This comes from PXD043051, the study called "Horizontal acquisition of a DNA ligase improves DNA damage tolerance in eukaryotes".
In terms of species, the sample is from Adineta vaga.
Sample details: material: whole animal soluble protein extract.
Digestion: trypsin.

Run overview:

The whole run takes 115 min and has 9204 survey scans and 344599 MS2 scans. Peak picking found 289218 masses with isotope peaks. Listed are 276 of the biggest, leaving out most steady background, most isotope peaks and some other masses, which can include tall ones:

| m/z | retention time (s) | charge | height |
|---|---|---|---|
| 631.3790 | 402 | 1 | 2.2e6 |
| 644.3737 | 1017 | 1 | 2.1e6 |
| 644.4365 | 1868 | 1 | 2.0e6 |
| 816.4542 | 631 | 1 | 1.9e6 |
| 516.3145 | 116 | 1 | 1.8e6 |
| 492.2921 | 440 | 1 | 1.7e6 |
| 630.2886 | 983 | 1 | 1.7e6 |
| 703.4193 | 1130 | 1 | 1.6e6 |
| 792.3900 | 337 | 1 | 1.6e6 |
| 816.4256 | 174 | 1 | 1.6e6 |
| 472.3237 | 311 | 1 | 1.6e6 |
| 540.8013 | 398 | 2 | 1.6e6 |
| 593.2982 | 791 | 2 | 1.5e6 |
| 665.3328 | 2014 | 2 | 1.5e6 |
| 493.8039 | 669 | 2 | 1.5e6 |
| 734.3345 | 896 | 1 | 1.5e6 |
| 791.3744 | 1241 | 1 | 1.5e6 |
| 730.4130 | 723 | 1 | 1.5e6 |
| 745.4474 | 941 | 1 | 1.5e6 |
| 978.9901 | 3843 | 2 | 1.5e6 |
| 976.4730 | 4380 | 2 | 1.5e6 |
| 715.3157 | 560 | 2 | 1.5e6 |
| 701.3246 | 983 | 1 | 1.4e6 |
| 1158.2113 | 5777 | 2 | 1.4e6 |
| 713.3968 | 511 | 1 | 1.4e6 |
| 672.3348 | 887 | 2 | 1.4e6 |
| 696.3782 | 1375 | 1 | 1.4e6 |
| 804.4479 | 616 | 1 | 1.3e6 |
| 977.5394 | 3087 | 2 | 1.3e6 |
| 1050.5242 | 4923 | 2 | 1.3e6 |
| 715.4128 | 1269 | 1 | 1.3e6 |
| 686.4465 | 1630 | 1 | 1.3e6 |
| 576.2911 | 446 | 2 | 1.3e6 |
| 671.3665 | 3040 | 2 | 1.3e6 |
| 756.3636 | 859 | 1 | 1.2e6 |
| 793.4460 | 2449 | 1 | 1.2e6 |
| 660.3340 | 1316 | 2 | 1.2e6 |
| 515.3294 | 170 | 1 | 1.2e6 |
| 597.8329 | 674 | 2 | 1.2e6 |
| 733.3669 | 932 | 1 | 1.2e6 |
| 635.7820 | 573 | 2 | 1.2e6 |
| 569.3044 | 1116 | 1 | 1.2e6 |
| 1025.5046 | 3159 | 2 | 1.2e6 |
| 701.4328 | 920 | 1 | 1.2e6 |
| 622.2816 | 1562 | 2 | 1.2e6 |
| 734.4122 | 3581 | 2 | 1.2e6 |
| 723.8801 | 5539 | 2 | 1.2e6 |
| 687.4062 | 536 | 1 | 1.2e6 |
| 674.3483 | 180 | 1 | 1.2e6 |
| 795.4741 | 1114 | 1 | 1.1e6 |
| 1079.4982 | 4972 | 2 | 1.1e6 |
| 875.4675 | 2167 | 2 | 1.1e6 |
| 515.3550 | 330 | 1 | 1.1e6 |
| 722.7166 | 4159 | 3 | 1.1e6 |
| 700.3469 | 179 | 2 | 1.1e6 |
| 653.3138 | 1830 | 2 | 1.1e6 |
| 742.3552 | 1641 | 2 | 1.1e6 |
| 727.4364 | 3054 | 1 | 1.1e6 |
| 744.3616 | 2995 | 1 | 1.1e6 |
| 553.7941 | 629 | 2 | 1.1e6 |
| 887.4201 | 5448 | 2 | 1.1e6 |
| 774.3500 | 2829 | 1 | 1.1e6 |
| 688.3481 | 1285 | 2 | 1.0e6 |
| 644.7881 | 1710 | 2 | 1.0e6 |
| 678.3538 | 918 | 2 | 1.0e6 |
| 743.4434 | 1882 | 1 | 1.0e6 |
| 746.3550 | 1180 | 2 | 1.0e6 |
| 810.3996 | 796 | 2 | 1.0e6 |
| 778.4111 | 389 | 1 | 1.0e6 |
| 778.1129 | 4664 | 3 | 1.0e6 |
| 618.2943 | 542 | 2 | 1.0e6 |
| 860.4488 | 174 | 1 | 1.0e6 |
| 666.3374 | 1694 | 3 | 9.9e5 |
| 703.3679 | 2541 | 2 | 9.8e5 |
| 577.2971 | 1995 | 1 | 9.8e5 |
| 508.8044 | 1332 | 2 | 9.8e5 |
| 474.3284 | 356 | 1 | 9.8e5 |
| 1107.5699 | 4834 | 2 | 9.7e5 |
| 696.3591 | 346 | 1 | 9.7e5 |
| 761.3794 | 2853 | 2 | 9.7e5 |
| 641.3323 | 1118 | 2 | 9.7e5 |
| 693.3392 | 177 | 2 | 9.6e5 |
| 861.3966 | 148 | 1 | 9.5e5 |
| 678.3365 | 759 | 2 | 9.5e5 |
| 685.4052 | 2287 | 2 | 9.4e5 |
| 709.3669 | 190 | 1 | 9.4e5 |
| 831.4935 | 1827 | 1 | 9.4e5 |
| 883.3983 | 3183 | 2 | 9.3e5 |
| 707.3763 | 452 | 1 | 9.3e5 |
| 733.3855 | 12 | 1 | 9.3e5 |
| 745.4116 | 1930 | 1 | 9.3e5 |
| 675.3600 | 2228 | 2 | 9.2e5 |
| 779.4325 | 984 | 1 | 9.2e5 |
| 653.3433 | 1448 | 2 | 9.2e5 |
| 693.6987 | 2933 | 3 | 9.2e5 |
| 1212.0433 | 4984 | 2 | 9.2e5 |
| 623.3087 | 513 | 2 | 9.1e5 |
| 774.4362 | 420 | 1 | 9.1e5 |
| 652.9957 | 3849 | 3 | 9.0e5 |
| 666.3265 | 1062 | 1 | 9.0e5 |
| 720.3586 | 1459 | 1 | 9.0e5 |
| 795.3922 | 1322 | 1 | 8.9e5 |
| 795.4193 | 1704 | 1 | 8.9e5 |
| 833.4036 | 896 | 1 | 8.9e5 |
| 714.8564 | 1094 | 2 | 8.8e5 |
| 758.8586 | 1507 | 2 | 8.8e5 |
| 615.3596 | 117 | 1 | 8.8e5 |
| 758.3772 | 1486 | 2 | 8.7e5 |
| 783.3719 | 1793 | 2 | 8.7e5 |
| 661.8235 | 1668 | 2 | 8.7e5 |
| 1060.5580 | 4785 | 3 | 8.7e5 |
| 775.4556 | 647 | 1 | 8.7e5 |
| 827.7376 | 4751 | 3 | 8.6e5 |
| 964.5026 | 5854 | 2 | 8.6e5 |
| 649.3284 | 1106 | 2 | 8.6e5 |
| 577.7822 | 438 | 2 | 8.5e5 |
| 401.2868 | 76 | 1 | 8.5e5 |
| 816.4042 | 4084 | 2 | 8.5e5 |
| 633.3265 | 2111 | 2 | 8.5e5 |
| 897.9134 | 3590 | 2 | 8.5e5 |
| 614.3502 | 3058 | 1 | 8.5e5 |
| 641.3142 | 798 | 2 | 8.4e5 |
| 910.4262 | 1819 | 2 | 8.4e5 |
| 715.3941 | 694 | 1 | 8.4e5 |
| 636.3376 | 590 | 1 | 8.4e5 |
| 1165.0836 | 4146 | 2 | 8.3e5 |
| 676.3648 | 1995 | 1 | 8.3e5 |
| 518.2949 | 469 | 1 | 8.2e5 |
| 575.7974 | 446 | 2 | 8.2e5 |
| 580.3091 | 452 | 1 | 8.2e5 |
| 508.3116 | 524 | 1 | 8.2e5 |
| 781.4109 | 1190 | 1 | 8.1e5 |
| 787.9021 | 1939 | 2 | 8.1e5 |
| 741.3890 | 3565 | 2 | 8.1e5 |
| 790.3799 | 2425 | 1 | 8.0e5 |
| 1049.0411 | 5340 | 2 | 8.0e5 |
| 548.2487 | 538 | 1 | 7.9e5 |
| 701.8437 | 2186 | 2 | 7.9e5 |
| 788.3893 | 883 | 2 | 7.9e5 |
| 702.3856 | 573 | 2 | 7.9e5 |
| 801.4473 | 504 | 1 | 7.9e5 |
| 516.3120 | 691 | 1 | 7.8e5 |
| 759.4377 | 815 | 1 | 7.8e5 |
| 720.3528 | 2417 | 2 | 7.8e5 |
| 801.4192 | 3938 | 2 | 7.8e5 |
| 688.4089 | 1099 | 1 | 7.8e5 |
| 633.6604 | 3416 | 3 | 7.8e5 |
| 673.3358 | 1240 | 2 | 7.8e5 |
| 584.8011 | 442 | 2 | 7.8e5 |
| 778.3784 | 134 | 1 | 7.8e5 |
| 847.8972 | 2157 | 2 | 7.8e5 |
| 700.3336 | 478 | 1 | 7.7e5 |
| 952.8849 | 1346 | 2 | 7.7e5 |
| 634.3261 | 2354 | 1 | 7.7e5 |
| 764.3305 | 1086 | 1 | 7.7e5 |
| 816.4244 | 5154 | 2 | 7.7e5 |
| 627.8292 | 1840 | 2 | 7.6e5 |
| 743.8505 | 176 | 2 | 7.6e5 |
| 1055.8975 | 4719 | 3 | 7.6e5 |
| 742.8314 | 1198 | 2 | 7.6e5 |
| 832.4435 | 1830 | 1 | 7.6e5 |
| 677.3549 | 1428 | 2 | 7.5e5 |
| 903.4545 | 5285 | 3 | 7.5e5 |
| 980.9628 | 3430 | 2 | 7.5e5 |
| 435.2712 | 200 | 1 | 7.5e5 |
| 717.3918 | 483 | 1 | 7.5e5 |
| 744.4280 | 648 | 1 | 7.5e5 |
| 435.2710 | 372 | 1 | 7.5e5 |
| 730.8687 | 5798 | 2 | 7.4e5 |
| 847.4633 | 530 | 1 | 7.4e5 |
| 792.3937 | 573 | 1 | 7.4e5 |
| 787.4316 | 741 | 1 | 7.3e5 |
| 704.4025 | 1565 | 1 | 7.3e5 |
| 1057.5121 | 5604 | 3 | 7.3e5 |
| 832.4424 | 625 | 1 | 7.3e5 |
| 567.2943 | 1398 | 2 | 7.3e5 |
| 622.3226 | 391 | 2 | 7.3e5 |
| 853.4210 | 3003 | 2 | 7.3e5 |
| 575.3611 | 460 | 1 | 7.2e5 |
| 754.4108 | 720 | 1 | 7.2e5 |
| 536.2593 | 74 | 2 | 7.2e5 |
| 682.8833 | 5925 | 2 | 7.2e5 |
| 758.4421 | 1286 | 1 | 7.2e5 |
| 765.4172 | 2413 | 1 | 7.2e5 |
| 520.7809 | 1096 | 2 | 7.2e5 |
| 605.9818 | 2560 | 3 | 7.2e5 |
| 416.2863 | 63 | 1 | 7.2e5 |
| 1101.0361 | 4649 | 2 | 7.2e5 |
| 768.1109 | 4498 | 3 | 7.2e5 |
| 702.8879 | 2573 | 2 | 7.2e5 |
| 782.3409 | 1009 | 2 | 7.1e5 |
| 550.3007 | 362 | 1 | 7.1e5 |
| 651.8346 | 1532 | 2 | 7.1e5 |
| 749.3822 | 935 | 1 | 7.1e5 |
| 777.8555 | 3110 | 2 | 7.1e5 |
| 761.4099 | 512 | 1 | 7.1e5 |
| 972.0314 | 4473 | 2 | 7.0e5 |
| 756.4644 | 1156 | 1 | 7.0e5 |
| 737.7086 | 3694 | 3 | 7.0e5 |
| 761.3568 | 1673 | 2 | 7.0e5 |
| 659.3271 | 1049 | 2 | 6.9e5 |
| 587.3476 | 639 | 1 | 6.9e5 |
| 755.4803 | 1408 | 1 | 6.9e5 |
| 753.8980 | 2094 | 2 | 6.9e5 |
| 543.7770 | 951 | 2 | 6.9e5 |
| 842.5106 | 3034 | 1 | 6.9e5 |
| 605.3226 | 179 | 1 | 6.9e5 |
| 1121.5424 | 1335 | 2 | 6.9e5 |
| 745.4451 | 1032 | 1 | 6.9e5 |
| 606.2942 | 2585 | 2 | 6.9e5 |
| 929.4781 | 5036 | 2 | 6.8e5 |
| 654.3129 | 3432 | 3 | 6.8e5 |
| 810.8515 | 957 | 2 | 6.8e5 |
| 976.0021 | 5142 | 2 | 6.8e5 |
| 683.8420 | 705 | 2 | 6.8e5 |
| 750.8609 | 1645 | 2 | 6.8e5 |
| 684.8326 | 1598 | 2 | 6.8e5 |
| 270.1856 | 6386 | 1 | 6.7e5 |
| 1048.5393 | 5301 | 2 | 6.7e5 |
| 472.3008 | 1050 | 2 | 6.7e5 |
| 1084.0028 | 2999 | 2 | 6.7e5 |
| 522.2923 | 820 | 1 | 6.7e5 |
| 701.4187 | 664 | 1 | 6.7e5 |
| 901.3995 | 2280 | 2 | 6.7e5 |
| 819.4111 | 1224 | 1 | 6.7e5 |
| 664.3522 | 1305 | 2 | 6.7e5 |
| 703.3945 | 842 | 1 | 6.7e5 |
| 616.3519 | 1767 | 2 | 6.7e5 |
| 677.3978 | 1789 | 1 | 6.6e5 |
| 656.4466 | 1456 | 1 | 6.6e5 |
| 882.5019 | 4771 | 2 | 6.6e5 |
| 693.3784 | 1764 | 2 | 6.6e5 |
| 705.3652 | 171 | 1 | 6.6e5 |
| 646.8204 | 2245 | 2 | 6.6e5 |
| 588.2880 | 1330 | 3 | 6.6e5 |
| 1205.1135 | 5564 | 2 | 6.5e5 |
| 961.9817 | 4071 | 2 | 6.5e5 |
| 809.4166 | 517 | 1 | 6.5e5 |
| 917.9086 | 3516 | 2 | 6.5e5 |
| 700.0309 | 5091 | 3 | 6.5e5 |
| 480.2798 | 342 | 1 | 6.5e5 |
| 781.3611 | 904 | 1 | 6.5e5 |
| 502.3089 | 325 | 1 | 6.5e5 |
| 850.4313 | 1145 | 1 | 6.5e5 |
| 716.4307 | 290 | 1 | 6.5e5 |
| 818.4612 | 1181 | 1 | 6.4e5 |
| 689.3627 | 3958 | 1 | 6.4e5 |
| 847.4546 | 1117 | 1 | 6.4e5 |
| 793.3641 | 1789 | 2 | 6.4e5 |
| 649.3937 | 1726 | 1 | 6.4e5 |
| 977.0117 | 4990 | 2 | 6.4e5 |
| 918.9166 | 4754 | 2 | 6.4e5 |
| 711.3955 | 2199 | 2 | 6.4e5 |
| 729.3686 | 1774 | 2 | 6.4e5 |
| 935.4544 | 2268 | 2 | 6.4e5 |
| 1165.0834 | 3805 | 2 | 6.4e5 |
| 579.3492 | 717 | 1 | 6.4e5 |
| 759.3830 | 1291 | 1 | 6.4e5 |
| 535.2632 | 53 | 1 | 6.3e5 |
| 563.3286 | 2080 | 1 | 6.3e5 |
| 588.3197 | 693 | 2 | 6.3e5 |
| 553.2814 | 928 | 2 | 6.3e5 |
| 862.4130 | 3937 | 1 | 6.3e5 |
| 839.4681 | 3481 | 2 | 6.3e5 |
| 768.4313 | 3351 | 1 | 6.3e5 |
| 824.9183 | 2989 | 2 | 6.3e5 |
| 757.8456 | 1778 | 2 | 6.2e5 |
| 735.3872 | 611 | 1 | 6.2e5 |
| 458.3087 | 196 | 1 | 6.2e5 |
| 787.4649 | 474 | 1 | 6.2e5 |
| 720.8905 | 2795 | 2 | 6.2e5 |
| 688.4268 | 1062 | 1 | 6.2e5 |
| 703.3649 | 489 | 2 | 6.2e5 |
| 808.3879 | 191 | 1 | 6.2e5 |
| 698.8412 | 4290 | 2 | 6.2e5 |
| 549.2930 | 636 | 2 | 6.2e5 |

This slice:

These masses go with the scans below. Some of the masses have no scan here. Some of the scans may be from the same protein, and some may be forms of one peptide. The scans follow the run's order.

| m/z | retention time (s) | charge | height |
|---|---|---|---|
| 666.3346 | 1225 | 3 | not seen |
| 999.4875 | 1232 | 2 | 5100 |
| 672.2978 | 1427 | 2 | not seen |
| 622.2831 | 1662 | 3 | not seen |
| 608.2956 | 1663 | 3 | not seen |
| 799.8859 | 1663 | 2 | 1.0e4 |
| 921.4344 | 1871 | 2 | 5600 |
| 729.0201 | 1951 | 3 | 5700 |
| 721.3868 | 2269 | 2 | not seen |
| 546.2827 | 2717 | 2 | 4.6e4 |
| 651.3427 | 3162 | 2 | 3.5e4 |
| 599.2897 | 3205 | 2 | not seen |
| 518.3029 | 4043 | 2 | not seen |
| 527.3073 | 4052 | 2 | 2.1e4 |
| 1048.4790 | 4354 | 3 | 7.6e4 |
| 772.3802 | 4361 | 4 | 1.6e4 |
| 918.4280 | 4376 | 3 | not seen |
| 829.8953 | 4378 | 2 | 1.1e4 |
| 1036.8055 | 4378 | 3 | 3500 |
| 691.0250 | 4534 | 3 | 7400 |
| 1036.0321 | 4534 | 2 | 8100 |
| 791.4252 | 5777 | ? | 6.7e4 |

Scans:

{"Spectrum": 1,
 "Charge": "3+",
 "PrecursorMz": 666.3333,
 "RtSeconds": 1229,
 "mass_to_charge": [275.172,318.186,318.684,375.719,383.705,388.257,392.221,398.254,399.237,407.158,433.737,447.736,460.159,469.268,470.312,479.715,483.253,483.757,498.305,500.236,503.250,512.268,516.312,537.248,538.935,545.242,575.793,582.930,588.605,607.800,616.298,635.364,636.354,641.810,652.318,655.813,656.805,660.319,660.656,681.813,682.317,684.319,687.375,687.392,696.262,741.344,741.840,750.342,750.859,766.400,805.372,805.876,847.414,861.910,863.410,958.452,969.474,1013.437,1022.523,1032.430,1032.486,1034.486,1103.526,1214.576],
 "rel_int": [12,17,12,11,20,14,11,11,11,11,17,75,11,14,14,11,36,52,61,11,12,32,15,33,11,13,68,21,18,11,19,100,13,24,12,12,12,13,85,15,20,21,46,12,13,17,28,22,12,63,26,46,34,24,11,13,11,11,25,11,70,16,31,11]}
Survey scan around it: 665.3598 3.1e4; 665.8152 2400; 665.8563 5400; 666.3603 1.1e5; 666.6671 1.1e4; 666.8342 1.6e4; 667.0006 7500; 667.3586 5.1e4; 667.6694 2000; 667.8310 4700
Fragment matches:
275.172 y3
388.257 y4
516.312 y5
687.375 y7
847.414 y8
1032.486 y10
1103.526 y11
616.298 y12++
681.813 y13++
750.342 y14++
399.237 b3
498.305 b4
635.364 b5
318.186 b5++
766.400 b6
383.705 b6++
447.736 b7++
483.253 b8++
1022.523 b9
575.793 b10++
655.813 b11++
684.319 b12++
741.344 b13++
805.372 b14++
861.910 b15++
958.452 y9-NH3
1214.576 y12-NH3
741.840 y14-NH3++
503.250 b9-NH3++
470.312 a4
660.319 precursor-H2O+++
660.656 precursor-NH3+++
460.159 internal QC[Carbamidomethyl]GN
682.317 y13++ isotope
805.876 b14++ isotope
Sequence: REIVHMQAGQC[Carbamidomethyl]GNQIGAK 99%
Source protein: a variant or close relative of Tubulin beta chain (VCS650_LOCUS13484, A0A814F3S2, Adineta steineri)

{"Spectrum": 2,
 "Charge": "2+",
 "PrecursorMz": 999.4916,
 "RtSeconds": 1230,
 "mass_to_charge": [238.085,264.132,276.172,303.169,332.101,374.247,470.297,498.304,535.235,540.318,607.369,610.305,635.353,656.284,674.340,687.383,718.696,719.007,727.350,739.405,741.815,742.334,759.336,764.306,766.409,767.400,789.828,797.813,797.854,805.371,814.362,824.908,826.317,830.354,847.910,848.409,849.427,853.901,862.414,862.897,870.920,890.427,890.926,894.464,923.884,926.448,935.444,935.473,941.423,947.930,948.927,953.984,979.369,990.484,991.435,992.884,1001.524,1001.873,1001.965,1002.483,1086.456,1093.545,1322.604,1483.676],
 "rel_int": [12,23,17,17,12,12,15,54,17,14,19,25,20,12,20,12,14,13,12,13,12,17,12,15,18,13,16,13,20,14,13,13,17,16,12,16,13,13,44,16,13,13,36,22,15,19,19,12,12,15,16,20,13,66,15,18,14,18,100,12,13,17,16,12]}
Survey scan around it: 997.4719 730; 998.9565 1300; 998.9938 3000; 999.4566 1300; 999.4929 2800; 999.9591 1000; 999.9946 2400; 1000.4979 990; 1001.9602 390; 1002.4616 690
Fragment matches:
687.383 y7
498.304 b4
766.409 b6
894.464 b7
805.371 b14++
890.427 b16++
847.910 y16-NH3++
990.484 precursor-NH3++
848.409 y16-NH3++ isotope
890.926 b16++ isotope
Sequence: REIVHMQAGQC[Carbamidomethyl]GNQIGAK via the M+1 peak 60%; or REIVHMQAGQ[Deamidated]C[Carbamidomethyl]GNQIGAK 5%
Either deamidation, or the instrument picked a heavier isotope.
Source protein: a variant or close relative of Tubulin beta chain (VCS650_LOCUS13484, A0A814F3S2, Adineta steineri), if the peptide is right

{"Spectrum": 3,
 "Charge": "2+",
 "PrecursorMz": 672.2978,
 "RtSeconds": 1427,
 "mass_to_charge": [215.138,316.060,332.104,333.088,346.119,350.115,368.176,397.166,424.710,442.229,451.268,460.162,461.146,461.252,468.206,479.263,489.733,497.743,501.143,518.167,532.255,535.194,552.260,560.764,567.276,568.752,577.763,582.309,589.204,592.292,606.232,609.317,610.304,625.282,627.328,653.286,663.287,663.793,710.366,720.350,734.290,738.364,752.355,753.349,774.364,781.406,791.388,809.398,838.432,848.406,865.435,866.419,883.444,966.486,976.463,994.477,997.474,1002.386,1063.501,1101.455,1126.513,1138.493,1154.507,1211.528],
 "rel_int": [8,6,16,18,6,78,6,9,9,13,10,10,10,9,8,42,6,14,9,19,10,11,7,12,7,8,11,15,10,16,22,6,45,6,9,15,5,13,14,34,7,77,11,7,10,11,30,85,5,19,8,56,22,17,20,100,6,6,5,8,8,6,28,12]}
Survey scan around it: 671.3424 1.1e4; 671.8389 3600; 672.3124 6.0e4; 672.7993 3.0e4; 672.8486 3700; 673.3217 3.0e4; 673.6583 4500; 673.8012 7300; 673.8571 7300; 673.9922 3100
Fragment matches:
350.115 y3
535.194 y5
606.232 y6
734.290 y7
1002.386 y9
1101.455 y10
479.263 b4
610.304 b5
738.364 b6
809.398 b7
866.419 b8
994.477 b9
497.743 b9++
1154.507 b10
577.763 b10++
1211.528 b11
332.104 y3-H2O
333.088 y3-NH3
460.162 y4-H2O
461.146 y4-NH3
518.167 y5-NH3
589.204 y6-NH3
461.252 b4-H2O
592.292 b5-H2O
720.350 b6-H2O
791.388 b7-H2O
848.406 b8-H2O
424.710 b8-H2O++
976.463 b9-H2O
568.752 b10-H2O++
215.138 a2
451.268 a4
582.309 a5
710.366 a6
781.406 a7
966.486 a9
1126.513 a10
663.287 precursor-H2O++
663.793 precursor-NH3++
346.119 internal GQC[Carbamidomethyl]
368.176 internal VHM
397.166 internal HMQ
468.206 internal HMQA
Sequence: EIVHMQAGQC[Carbamidomethyl]GN 99%
Source protein: a variant or close relative of Tubulin beta chain (VCS650_LOCUS13484, A0A814F3S2, Adineta steineri)

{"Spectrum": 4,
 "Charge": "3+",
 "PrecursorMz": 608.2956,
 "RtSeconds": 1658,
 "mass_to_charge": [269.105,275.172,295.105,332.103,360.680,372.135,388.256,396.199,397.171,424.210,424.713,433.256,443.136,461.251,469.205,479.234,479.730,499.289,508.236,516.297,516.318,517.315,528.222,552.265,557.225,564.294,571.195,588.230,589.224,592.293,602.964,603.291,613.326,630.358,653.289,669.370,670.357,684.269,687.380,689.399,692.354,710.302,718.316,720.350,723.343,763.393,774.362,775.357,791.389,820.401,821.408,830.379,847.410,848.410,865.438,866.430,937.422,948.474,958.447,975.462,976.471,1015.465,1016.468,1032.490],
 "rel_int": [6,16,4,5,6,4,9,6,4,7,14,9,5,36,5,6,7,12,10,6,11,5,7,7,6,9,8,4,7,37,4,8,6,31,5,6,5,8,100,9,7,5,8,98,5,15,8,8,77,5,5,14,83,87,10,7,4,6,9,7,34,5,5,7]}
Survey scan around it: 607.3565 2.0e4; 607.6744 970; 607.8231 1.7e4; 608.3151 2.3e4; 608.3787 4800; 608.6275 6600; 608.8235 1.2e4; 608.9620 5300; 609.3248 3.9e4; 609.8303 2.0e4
Compared with scan 1, this peptide measures about 174.11 Da lighter. The peaks in common include that scan's y3, y4, y5, y7, y8 and y10. Moved by the same mass, divided by the ion's charge: that scan's b5 to 461.251 (b4 here), b6 to 592.293 (b5 here), b7++ to 360.680 (b6++ here), b8++ to 396.199 (b7++ here), b9 to 848.410 (b8 here).
Fragment matches:
275.172 y3
388.256 y4
516.318 y5
630.358 y6
687.380 y7
847.410 y8
424.210 y8++
975.462 y9
1032.490 y10
552.265 y11++
461.251 b4
592.293 b5
720.350 b6
360.680 b6++
791.389 b7
396.199 b7++
848.410 b8
424.713 b8++
976.471 b9
718.316 b13++
499.289 y5-NH3
613.326 y6-NH3
670.357 y7-NH3
830.379 y8-NH3
1015.465 y10-NH3
508.236 y10-NH3++
774.362 b7-NH3
479.730 b9-H2O++
433.256 a4
564.294 a5
692.354 a6
763.393 a7
948.474 a9
269.105 internal HM
332.103 internal C[Carbamidomethyl]GN
1016.468 y10-NH3 isotope
Sequence: [Glu->pyro-Glu]-EIVHMQAGQC[Carbamidomethyl]GNQIGAK 70%
Source protein: a variant or close relative of Tubulin beta chain (VCS650_LOCUS13484, A0A814F3S2, Adineta steineri), if the peptide is right

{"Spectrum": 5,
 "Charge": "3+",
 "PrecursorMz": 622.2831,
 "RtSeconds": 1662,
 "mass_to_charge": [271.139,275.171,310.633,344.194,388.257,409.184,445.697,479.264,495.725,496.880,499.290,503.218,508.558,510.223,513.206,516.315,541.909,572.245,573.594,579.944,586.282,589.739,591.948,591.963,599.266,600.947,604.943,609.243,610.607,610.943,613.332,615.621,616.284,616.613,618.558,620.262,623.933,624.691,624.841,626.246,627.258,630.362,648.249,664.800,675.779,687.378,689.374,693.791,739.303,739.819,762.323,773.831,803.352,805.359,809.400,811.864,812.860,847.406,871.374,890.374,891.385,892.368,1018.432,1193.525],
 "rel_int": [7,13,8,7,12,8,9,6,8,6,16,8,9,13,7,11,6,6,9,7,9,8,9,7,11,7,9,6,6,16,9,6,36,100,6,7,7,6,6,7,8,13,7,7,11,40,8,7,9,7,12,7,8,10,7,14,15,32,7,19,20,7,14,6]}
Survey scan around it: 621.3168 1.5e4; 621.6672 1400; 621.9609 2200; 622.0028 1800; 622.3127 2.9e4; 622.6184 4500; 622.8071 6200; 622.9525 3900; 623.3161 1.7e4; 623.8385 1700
Fragment matches: none made
Sequence: unknown

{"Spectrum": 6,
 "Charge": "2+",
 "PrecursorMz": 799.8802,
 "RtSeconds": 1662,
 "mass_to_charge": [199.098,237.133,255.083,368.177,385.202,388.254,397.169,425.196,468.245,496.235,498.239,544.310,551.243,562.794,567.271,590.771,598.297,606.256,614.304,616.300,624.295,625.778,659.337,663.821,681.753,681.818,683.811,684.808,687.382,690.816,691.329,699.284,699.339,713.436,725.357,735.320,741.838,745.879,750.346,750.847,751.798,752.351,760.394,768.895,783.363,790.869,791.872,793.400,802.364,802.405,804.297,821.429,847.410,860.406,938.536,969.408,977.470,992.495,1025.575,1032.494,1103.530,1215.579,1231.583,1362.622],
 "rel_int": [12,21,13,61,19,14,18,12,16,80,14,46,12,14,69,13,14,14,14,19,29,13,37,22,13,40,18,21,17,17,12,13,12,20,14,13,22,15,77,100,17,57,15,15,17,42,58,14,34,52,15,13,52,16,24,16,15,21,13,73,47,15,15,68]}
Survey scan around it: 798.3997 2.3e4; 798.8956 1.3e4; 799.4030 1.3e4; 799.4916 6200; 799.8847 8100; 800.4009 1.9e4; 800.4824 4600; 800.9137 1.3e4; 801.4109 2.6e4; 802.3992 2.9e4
Compared with scan 1, the neutral mass is about 398.23 Da lighter. The peaks in common include that scan's y4, y7, y8, y10, y11, y12++, y13++ and y14++. Shifted by that mass, divided by the ion's charge: that scan's b5 to 237.133 (b2 here), b6 to 368.177 (b3 here), b9 to 624.295 (b6 here), b14++ to 606.256 (b11++ here).
Fragment matches:
388.254 y4
687.382 y7
847.410 y8
1032.494 y10
1103.530 y11
1231.583 y12
616.300 y12++
1362.622 y13
681.818 y13++
750.346 y14++
237.133 b2
368.177 b3
496.235 b4
567.271 b5
624.295 b6
752.351 b7
969.408 b9
606.256 b11++
741.838 y14-NH3++
735.320 b7-NH3
790.869 precursor-H2O++
397.169 internal HMQ
750.847 y14++ isotope
Sequence: VHMQAGQC[Carbamidomethyl]GNQIGAK 99%
Source protein: a variant or close relative of Tubulin beta chain (VCS650_LOCUS13484, A0A814F3S2, Adineta steineri)

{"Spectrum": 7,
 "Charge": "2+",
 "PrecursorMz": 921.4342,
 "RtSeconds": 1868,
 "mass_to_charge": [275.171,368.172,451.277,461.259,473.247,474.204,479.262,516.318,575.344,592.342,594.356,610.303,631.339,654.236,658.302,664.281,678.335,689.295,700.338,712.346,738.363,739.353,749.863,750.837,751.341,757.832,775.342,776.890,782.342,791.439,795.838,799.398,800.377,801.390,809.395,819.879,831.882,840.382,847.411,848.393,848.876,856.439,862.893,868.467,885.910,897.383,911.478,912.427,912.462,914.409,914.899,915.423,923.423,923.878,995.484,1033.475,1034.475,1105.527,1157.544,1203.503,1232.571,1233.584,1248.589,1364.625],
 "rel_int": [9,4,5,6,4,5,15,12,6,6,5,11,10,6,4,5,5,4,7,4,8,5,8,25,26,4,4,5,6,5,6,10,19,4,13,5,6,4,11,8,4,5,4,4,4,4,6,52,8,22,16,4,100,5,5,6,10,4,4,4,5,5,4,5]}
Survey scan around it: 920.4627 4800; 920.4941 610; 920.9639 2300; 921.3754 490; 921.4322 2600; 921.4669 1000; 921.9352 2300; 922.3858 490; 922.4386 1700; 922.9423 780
Compared with scan 3, the neutral mass is about 498.27 Da heavier. Shared peaks include scan 3's b4, b5, b6 and b7. Moved by the same mass: scan 3's y3 to 848.393 (y8 here), y5 to 1033.475 (y10 here), y7 to 1232.571 (y12 here).
Fragment matches:
275.171 y3
516.318 y5
631.339 y6
848.393 y8
1033.475 y10
1232.571 y12
750.837 y14++
800.377 y15++
479.262 b4
610.303 b5
738.363 b6
809.395 b7
775.342 b14-H2O++
912.427 precursor-H2O++
751.341 y14++ isotope
1233.584 y12 isotope
Sequence: EIVHMQAGQC[Carbamidomethyl]GN[Deamidated]QIGAK 75%; or EIVHMQAGQ[Deamidated]C[Carbamidomethyl]GNQIGAK 10%; or EIVHMQAGQC[Carbamidomethyl]GNQ[Deamidated]IGAK 5%
The peaks do not settle the modification site.
Source protein: a variant or close relative of Tubulin beta chain (VCS650_LOCUS13484, A0A814F3S2, Adineta steineri)

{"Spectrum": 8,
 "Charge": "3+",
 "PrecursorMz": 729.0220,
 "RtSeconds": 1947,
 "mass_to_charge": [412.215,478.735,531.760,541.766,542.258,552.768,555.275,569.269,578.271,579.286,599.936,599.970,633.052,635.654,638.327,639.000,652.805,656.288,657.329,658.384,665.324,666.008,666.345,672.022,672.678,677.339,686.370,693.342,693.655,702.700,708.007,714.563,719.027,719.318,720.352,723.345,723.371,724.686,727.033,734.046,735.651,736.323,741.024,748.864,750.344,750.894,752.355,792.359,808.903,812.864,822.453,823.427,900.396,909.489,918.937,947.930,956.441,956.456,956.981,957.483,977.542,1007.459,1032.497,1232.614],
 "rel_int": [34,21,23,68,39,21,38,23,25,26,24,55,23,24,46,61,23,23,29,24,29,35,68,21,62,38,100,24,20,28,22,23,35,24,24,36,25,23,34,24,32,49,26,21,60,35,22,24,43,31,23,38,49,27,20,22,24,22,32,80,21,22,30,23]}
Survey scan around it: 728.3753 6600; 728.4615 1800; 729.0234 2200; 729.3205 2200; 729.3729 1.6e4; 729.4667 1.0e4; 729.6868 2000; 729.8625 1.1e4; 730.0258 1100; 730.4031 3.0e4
Fragment matches:
1032.497 y10
750.344 y14++
686.370 b5
823.427 b6
412.215 b6++
541.766 b8++
723.345 precursor-NH3+++
Sequence: M[Carbamidomethyl]REIVHMQAGQC[Carbamidomethyl]GNQIGAK 20%; or MRE[Carbamidomethyl]IVHMQAGQC[Carbamidomethyl]GNQIGAK 10%; or [Carbamidomethyl]-MREIVHMQAGQC[Carbamidomethyl]GNQIGAK 10%
The peaks do not settle the modification site.
Source protein: a variant or close relative of Tubulin beta chain (VCS650_LOCUS13484, A0A814F3S2, Adineta steineri), if the peptide is right

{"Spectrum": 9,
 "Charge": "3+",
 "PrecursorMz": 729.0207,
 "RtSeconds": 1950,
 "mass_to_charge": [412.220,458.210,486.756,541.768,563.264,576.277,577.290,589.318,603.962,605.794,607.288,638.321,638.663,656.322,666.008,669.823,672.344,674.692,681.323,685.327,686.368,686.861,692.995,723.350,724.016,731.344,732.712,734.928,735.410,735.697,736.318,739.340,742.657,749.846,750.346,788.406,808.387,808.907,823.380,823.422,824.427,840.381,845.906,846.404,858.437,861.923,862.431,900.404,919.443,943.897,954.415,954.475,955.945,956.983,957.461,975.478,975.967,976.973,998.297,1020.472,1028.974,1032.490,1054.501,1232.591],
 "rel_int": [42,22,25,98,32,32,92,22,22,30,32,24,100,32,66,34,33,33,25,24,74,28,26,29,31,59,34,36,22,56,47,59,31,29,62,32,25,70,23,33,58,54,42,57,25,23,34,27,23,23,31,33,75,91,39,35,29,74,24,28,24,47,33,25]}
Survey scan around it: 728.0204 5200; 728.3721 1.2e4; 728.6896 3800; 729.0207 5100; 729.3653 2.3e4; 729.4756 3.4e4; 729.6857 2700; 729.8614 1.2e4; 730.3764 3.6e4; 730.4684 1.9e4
Fragment matches:
975.478 y9
1032.490 y10
750.346 y14++
686.368 b5
823.422 b6
412.220 b6++
954.475 b7
541.768 b8++
577.290 b9++
605.794 b10++
669.823 b11++
749.846 b12++
955.945 b16++
723.350 precursor-NH3+++
Sequence: M[Carbamidomethyl]REIVHMQAGQC[Carbamidomethyl]GNQIGAK 30%; or MRE[Carbamidomethyl]IVHMQAGQC[Carbamidomethyl]GNQIGAK 25%; or [Carbamidomethyl]-MREIVHMQAGQC[Carbamidomethyl]GNQIGAK 15%
The peaks do not settle the modification site.
Source protein: a variant or close relative of Tubulin beta chain (VCS650_LOCUS13484, A0A814F3S2, Adineta steineri), if the peptide is right

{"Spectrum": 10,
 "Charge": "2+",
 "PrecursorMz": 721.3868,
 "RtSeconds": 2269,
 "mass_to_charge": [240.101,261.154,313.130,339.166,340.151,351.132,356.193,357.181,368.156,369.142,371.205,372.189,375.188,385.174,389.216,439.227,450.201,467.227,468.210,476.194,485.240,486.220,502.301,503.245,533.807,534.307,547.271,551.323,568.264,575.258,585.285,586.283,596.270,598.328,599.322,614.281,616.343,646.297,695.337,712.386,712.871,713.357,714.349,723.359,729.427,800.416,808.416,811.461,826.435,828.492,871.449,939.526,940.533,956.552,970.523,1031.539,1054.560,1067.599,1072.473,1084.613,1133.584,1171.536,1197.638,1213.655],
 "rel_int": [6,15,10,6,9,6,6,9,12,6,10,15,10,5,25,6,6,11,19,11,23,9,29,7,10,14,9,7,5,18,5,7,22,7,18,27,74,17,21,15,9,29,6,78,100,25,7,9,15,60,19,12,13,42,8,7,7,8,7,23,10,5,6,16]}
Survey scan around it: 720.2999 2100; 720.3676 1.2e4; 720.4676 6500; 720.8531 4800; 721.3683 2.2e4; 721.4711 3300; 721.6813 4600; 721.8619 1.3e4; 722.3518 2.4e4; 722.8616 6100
Fragment matches:
261.154 y2
389.216 y3
502.301 y4
616.343 y5
729.427 y6
828.492 y7
956.552 y8
1084.613 y9
1213.655 y10
486.220 b4
614.281 b5
713.357 b6
826.435 b7
371.205 y3-H2O
372.189 y3-NH3
599.322 y5-NH3
811.461 y7-NH3
939.526 y8-NH3
1067.599 y9-NH3
598.328 y10-H2O++
340.151 b3-H2O
468.210 b4-H2O
596.270 b5-H2O
695.337 b6-H2O
808.416 b7-H2O
586.283 a5
712.386 precursor-H2O++
712.871 precursor-NH3++
356.193 internal QQV
485.240 internal VEQQ
940.533 y8-NH3 isotope
Sequence: EVEQQVLNIQNK 99%
Source protein: a variant or close relative of Tubulin beta chain (VCS650_LOCUS13484, A0A814F3S2, Adineta steineri)

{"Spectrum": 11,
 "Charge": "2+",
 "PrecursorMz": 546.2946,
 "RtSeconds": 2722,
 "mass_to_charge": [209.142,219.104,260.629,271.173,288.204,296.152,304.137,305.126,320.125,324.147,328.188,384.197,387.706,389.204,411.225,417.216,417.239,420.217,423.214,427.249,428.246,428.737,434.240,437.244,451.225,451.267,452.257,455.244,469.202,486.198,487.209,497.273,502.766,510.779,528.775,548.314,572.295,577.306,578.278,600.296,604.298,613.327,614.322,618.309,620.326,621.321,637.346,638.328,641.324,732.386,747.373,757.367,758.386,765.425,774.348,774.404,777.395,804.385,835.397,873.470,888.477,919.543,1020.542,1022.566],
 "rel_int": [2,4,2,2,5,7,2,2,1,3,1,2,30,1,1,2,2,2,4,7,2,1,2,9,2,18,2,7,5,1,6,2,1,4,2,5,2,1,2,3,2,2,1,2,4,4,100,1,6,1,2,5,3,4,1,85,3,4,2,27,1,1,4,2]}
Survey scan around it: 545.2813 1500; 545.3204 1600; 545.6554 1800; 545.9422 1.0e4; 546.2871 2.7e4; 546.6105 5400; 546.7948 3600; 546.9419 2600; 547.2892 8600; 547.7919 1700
Fragment matches:
288.204 y2
451.267 y3
637.346 y4
774.404 y5
387.706 y5++
873.470 y6
437.244 y6++
1020.542 y7
510.779 y7++
455.244 b4
641.324 b5
804.385 b6
271.173 y2-NH3
434.240 y3-NH3
620.326 y4-NH3
757.367 y5-NH3
427.249 a4
613.327 a5
296.152 internal HW-CO
324.147 internal HW
423.214 internal VHW
487.209 internal HWY
600.296 internal HWYL
Sequence: AFVHWYLR 99%
Source protein: a variant or close relative of Tubulin beta chain (VCS650_LOCUS13484, A0A814F3S2, Adineta steineri)

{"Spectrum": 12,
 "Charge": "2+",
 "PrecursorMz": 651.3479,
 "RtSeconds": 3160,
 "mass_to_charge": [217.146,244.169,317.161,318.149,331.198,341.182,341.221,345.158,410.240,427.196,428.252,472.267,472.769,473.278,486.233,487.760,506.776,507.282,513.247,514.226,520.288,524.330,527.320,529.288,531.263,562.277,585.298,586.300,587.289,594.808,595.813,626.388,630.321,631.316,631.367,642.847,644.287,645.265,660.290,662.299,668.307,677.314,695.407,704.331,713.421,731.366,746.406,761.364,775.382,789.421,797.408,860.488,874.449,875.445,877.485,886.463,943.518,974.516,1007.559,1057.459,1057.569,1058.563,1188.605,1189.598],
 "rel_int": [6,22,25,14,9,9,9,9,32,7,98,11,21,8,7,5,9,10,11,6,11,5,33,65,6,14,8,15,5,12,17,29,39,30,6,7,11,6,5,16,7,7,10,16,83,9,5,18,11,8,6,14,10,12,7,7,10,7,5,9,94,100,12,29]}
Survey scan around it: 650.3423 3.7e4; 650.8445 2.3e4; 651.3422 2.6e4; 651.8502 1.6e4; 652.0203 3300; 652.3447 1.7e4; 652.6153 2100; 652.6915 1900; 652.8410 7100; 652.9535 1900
Fragment matches:
244.169 y2
331.198 y3
428.252 y4
527.320 y5
626.388 y6
713.421 y7
860.488 y8
943.518 y9
472.267 y9++
1057.569 y10
529.288 y10++
1188.605 y11
594.808 y11++
775.382 b7
874.449 b8
410.240 y4-H2O
695.407 y7-H2O
520.288 y10-H2O++
586.300 y11-NH3++
345.158 internal NT[Dehydrated]F
1058.563 y10 isotope
Sequence: IMNT[Dehydrated]FSVVPSPK 90%
Source protein: a variant or close relative of Tubulin beta chain (VCS650_LOCUS13484, A0A814F3S2, Adineta steineri)

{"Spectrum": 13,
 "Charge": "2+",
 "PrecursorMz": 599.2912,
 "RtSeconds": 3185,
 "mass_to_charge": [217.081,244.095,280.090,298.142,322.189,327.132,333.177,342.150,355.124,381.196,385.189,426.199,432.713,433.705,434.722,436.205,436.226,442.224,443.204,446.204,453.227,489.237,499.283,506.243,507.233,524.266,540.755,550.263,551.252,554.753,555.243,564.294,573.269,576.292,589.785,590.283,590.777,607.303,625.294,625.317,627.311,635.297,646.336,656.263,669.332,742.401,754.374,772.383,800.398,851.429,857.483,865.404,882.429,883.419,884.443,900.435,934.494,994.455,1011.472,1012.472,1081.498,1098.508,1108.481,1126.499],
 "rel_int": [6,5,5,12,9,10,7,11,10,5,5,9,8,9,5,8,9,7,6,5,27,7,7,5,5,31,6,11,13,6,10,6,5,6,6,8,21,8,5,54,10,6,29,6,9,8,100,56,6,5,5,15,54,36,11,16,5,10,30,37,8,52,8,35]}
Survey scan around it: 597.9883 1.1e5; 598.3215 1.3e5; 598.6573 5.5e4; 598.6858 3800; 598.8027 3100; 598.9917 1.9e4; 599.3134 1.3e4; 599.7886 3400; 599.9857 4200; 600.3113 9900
Fragment matches:
322.189 y2
453.227 y3
524.266 y4
625.317 y5
772.383 y6
900.435 y7
1011.472 y8
506.243 y8++
1098.508 y9
298.142 b3
426.199 b4
573.269 b5
436.205 y3-NH3
507.233 y4-NH3
607.303 y5-H2O
754.374 y6-H2O
882.429 y7-H2O
883.419 y7-NH3
994.455 y8-NH3
1081.498 y9-NH3
540.755 y9-H2O++
590.283 precursor-H2O++
590.777 precursor-NH3++
327.132 internal SE[Dehydrated]Q
1012.472 y8 isotope
Sequence: VSE[Dehydrated]QFTAMFR 75%; or VS[Dehydrated]EQFTAMFR 5%
The peaks do not settle the modification site.
Source protein: a variant or close relative of Tubulin beta chain (VCS650_LOCUS13484, A0A814F3S2, Adineta steineri), if the peptide is right

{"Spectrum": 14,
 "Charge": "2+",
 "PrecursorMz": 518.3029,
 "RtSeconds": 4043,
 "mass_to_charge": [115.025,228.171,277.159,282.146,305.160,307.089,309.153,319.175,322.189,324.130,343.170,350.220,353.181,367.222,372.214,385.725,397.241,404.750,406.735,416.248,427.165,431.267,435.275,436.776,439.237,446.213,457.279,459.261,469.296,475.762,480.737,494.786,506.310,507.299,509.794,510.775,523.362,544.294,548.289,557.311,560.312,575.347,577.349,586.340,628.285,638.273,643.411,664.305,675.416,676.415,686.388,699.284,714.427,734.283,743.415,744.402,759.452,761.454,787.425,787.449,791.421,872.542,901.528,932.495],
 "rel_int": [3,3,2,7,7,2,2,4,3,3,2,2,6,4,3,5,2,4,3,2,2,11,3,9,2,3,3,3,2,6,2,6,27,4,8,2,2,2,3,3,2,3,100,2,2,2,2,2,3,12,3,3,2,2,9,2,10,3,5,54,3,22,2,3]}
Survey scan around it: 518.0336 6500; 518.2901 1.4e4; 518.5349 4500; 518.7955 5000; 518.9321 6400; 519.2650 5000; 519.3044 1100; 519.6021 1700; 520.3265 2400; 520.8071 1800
Fragment matches:
322.189 y2
435.275 y3
506.310 y4
577.349 y5
676.415 y6
759.452 y7
872.542 y8
436.776 y8++
277.159 b2
459.261 b4
714.427 b7
305.160 y2-NH3
560.312 y5-NH3
431.267 a4
509.794 precursor-NH3++
Sequence: YLT[Dehydrated]VAAIFR 90%
Source protein: a variant or close relative of Tubulin beta chain (VCS650_LOCUS13484, A0A814F3S2, Adineta steineri)

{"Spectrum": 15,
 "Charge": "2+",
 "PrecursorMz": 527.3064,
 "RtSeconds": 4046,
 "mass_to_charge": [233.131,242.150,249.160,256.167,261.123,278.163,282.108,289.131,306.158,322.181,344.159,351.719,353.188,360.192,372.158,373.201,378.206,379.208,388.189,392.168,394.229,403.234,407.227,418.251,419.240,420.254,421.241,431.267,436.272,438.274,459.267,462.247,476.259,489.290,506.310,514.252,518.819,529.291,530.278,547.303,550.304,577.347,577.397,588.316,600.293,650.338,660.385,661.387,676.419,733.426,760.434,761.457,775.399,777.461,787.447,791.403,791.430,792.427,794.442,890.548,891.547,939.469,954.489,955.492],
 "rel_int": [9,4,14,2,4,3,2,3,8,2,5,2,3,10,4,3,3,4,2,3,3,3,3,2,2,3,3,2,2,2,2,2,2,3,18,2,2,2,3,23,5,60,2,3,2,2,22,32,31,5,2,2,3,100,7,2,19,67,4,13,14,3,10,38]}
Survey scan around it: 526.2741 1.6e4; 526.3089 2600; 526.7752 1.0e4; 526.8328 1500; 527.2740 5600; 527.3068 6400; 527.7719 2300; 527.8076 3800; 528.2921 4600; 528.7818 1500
Against scan 14, this peptide measures about 18.01 Da heavier. Recurring here: that scan's y2, y4, y5 and y6. Shifted by that mass: scan 14's y7 to 777.461, y8 to 890.548.
Fragment matches:
322.181 y2
506.310 y4
577.347 y5
676.419 y6
777.461 y7
890.548 y8
378.206 b3
418.251 y3-NH3
489.290 y4-NH3
760.434 y7-NH3
360.192 b3-H2O
459.267 b4-H2O
249.160 a2
242.150 internal VAA
256.167 internal AAI
403.234 internal AAIF
891.547 y8 isotope
Sequence: YLTVAAIFR 95%
Source protein: a variant or close relative of Tubulin beta chain (VCS650_LOCUS13484, A0A814F3S2, Adineta steineri)

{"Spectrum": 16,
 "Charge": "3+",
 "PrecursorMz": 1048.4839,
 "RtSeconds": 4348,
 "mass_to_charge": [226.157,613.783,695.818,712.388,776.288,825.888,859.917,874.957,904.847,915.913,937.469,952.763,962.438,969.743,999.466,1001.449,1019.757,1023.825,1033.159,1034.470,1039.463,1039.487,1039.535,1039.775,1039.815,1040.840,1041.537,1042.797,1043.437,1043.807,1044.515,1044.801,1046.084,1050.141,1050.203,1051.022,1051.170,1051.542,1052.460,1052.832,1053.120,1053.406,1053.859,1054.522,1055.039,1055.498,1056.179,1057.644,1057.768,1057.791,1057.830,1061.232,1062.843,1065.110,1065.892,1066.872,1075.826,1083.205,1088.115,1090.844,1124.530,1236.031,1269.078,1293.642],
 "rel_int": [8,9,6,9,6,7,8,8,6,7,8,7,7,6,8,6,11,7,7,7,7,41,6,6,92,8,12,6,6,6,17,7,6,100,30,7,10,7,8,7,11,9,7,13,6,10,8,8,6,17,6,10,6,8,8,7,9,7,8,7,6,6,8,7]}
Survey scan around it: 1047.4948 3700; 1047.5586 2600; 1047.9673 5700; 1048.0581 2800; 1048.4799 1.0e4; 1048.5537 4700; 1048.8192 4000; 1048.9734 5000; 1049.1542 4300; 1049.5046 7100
Fragment matches: none made
Sequence: unknown

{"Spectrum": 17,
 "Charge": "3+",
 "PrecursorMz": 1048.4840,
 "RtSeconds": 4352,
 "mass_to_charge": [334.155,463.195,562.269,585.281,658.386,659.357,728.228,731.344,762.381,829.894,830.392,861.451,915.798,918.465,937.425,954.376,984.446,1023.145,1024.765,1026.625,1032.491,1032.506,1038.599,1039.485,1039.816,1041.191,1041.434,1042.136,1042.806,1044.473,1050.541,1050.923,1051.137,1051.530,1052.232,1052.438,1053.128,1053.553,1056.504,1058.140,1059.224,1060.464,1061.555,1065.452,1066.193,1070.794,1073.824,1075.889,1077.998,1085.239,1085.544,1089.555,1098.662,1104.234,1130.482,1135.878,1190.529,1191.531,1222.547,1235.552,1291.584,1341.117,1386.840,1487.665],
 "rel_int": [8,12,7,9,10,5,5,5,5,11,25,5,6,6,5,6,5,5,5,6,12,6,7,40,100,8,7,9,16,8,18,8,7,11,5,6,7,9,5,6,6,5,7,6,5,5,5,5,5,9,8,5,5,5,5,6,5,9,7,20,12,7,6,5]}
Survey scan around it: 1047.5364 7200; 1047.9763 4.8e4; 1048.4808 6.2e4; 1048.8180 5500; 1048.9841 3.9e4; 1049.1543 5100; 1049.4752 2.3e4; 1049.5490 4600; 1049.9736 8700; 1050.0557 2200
Fragment matches:
658.386 y5
1032.491 y9
585.281 y10++
829.894 y15++
1191.531 y21++
1291.584 y23++
1341.117 y24++
334.155 b2
463.195 b3
562.269 b4
762.381 b6
1042.806 precursor-NH3+++
Sequence: FWEVISDEH[Carbamidomethyl]GIDPTGAYHGDSDLQLER 20%; or FWEVISD[Carbamidomethyl]EHGIDPTGAYHGDSDLQLER 5%; or FWEVISDEHGID[Carbamidomethyl]PTGAYHGDSDLQLER 5%; or FWEVISDE[Carbamidomethyl]HGIDPTGAYHGDSDLQLER 5%
The peaks do not settle the modification site.
Source protein: a variant or close relative of Tubulin beta chain (VCS650_LOCUS13484, A0A814F3S2, Adineta steineri), if the peptide is right

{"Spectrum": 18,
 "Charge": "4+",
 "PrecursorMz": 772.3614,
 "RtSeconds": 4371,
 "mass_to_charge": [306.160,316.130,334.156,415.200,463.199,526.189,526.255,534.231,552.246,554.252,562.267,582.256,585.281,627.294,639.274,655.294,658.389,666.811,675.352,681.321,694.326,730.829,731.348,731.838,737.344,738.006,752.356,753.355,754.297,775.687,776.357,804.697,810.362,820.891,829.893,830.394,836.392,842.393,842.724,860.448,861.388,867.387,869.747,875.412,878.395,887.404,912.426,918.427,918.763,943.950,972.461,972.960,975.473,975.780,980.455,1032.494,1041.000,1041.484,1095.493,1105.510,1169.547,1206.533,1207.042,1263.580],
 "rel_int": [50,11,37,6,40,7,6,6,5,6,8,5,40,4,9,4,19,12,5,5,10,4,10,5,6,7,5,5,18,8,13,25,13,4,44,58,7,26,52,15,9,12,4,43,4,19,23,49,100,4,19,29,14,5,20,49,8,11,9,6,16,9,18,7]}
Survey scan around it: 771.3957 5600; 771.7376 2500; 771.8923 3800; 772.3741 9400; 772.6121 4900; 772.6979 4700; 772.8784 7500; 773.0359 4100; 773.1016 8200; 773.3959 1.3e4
Fragment matches:
658.389 y5
860.448 y7
975.473 y8
1032.494 y9
1169.547 y10
585.281 y10++
666.811 y11++
829.893 y15++
887.404 y16++
943.950 y17++
972.461 y18++
694.326 y19+++
1105.510 y20++
737.344 y20+++
775.687 y21+++
1206.533 y22++
804.697 y22+++
875.412 y24+++
918.427 y25+++
980.455 y26+++
334.156 b2
463.199 b3
562.267 b4
675.352 b5
842.393 b15++
820.891 y15-H2O++
878.395 y16-H2O++
306.160 a2
316.130 internal WE
415.200 internal WEV
830.394 y15++ isotope
918.763 y25+++ isotope
972.960 y18++ isotope
1207.042 y22++ isotope
Sequence: FWEVISDEHGIDPTGAYHGDSDLQLER 99%
Source protein: a variant or close relative of Tubulin beta chain (VCS650_LOCUS13484, A0A814F3S2, Adineta steineri)

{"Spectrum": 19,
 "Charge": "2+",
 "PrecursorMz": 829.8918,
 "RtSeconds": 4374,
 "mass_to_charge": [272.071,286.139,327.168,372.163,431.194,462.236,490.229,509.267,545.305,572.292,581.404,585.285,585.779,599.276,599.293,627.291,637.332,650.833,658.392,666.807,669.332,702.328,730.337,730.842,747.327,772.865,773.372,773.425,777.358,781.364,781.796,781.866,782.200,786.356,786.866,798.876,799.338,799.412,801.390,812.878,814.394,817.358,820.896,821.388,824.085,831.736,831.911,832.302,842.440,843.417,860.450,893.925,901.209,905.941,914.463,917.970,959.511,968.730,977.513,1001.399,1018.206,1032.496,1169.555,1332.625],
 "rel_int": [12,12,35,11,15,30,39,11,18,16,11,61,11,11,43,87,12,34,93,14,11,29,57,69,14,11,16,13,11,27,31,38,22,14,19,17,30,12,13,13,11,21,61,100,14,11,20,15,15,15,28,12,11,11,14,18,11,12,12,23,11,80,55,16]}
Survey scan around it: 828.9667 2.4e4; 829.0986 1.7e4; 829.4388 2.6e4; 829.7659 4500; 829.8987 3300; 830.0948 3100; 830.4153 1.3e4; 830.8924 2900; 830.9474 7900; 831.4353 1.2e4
Compared with scan 18, the neutral mass is about 1427.65 Da lighter. The peaks in common include that scan's y5, y7, y9, y10, y10++ and y11++.
Fragment matches:
545.305 y4
658.392 y5
773.425 y6
860.450 y7
1032.496 y9
1169.555 y10
585.285 y10++
1332.625 y11
666.807 y11++
702.328 y12++
730.842 y13++
781.364 y14++
327.168 b4
490.229 b5
627.291 b6
799.338 b8
1001.399 b10
842.440 y7-H2O
843.417 y7-NH3
772.865 y14-NH3++
462.236 a5
599.293 a6
820.896 precursor-H2O++
821.388 precursor-NH3++
773.372 y14-NH3++ isotope
781.866 y14++ isotope
Sequence: PTGAYHGDSDLQLER 99%
Source protein: a variant or close relative of Tubulin beta chain (VCS650_LOCUS13484, A0A814F3S2, Adineta steineri)

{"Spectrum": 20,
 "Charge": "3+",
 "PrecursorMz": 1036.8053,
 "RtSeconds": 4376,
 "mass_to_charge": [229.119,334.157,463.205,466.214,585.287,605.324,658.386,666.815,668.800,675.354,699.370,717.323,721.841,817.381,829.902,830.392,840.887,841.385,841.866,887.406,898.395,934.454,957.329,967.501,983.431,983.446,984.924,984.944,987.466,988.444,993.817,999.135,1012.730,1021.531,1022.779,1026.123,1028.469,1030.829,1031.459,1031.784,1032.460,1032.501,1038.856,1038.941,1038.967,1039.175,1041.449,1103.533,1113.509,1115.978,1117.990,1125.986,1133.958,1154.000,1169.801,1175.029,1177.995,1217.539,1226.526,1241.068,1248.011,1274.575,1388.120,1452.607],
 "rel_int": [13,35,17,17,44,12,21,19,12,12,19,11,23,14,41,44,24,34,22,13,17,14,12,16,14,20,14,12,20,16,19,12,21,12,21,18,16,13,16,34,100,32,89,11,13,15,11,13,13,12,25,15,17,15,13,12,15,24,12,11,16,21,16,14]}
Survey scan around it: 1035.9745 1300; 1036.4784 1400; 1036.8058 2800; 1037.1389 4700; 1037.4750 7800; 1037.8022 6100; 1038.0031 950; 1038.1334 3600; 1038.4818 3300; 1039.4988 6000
Fragment matches:
658.386 y5
1032.501 y9
585.287 y10++
666.815 y11++
829.902 y15++
898.395 y16++
983.446 y18++
1217.539 y22++
1388.120 y25++
334.157 b2
463.205 b3
675.354 b5
1038.967 b18++
721.841 y13-H2O++
988.444 b8-H2O
1115.978 b20-H2O++
Sequence: FWEVISDEHGIDPTGAYHGDSDLQLER plus a sodium ion in place of a proton (+21.982 Da), site not determined 40%
Source protein: a variant or close relative of Tubulin beta chain (VCS650_LOCUS13484, A0A814F3S2, Adineta steineri), if the peptide is right

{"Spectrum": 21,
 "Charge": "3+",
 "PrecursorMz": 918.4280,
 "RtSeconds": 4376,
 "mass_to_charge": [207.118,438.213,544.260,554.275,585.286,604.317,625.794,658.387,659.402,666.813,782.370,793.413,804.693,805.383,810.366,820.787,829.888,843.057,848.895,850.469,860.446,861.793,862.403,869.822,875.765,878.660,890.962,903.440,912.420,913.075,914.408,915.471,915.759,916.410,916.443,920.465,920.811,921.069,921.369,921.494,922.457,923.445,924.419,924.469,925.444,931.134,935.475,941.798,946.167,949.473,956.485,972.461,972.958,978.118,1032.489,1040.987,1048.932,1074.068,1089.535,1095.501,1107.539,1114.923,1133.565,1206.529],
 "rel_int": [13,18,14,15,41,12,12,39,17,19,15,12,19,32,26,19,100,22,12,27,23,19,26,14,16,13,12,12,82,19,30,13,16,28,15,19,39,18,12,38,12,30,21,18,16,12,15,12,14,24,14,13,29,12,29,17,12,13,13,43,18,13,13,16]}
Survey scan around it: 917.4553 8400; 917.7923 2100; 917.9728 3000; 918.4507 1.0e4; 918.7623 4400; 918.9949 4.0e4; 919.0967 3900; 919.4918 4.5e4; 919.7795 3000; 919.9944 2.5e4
Compared with scan 18, this peptide measures about 333.15 Da lighter. Recurring here: scan 18's y7, y9, y10++, y11++, y15++, y18++, y22++ and y22+++.
Fragment matches:
658.387 y5
860.446 y7
1032.489 y9
585.286 y10++
666.813 y11++
829.888 y15++
972.461 y18++
1040.987 y19++
1206.529 y22++
804.693 y22+++
544.260 b5
810.366 b7
1095.501 b10
782.370 a7
912.420 precursor-H2O+++
972.958 y18++ isotope
Sequence: EVISDEHGIDPTGAYHGDSDLQLER 90%
Source protein: a variant or close relative of Tubulin beta chain (VCS650_LOCUS13484, A0A814F3S2, Adineta steineri)

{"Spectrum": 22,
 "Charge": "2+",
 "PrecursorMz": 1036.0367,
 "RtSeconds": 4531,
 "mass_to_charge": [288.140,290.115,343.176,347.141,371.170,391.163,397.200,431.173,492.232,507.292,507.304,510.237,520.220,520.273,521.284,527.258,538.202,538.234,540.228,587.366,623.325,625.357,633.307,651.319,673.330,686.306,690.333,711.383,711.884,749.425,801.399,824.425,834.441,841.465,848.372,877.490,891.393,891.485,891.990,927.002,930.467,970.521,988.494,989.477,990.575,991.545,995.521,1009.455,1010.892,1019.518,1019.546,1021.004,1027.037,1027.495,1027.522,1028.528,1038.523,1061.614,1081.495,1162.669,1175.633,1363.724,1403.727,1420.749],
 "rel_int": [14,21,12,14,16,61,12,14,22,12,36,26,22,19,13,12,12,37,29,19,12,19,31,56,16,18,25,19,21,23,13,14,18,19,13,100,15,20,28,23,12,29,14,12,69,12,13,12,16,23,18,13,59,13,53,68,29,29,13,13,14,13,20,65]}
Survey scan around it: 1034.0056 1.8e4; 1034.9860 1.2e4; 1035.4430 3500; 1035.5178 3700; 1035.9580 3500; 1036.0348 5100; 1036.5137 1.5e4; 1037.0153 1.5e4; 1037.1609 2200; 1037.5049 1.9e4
Fragment matches: none made
Sequence: no peptide assigned

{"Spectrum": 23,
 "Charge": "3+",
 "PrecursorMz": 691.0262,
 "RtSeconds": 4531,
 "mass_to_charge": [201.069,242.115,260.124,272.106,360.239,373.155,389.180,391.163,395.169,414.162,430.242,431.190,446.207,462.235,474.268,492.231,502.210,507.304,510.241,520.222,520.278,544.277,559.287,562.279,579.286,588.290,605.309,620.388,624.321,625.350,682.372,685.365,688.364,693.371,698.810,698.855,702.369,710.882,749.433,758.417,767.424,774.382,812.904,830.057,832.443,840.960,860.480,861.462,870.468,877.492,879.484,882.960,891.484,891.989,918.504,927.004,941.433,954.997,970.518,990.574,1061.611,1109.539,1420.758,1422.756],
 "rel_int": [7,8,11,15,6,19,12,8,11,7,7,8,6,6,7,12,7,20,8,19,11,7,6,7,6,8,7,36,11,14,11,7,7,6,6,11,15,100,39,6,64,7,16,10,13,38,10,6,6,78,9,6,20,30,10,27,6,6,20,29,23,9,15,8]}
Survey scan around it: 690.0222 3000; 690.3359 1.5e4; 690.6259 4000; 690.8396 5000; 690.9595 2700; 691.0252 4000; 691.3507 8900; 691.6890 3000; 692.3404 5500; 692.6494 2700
Fragment matches: none made
Sequence: not identified

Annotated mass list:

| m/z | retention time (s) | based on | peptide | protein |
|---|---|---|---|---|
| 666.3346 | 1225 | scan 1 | REIVHMQAGQC[Carbamidomethyl]GNQIGAK | a variant or close relative of Tubulin beta chain (A0A814F3S2) |
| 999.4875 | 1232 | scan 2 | REIVHMQAGQC[Carbamidomethyl]GNQIGAK via the M+1 peak (uncertain) | a variant or close relative of Tubulin beta chain (A0A814F3S2), if the peptide is right |
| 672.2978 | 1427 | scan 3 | EIVHMQAGQC[Carbamidomethyl]GN | a variant or close relative of Tubulin beta chain (A0A814F3S2) |
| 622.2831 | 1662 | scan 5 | unlabelled | - |
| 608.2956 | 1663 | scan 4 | [Glu->pyro-Glu]-EIVHMQAGQC[Carbamidomethyl]GNQIGAK (uncertain) | a variant or close relative of Tubulin beta chain (A0A814F3S2), if the peptide is right |
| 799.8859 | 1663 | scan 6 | VHMQAGQC[Carbamidomethyl]GNQIGAK | a variant or close relative of Tubulin beta chain (A0A814F3S2) |
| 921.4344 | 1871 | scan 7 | EIVHMQAGQC[Carbamidomethyl]GN[Deamidated]QIGAK (site uncertain) | a variant or close relative of Tubulin beta chain (A0A814F3S2) |
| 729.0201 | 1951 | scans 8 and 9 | M[Carbamidomethyl]REIVHMQAGQC[Carbamidomethyl]GNQIGAK (only a guess) | a variant or close relative of Tubulin beta chain (A0A814F3S2), if the peptide is right |
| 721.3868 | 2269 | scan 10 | EVEQQVLNIQNK | a variant or close relative of Tubulin beta chain (A0A814F3S2) |
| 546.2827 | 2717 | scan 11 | AFVHWYLR | a variant or close relative of Tubulin beta chain (A0A814F3S2) |
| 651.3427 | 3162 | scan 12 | IMNT[Dehydrated]FSVVPSPK | a variant or close relative of Tubulin beta chain (A0A814F3S2) |
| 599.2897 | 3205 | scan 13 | VSE[Dehydrated]QFTAMFR (uncertain) | a variant or close relative of Tubulin beta chain (A0A814F3S2), if the peptide is right |
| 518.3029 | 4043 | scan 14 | YLT[Dehydrated]VAAIFR | a variant or close relative of Tubulin beta chain (A0A814F3S2) |
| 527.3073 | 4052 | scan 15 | YLTVAAIFR | a variant or close relative of Tubulin beta chain (A0A814F3S2) |
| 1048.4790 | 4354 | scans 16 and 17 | FWEVISDEH[Carbamidomethyl]GIDPTGAYHGDSDLQLER (only a guess) | a variant or close relative of Tubulin beta chain (A0A814F3S2), if the peptide is right |
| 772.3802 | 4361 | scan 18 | FWEVISDEHGIDPTGAYHGDSDLQLER | a variant or close relative of Tubulin beta chain (A0A814F3S2) |
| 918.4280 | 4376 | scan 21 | EVISDEHGIDPTGAYHGDSDLQLER | a variant or close relative of Tubulin beta chain (A0A814F3S2) |
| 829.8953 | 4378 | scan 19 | PTGAYHGDSDLQLER | a variant or close relative of Tubulin beta chain (A0A814F3S2) |
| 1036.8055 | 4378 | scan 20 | FWEVISDEHGIDPTGAYHGDSDLQLER, carrying a sodium ion in place of a proton (+21.982 Da) at an undetermined site (only a guess) | a variant or close relative of Tubulin beta chain (A0A814F3S2), if the peptide is right |
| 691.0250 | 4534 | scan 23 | unlabelled | - |
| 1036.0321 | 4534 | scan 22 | unlabelled | - |
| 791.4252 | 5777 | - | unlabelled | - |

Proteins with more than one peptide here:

- Scans 1, 3, 6, 7, 10, 11, 12, 14, 15, 18, 19 and 21: 11 peptides of Tubulin beta chain (VCS650_LOCUS13484, A0A814F3S2, Adineta steineri) or of its close relatives. Scans 2, 4, 8, 9, 13, 17 and 20 may belong here too.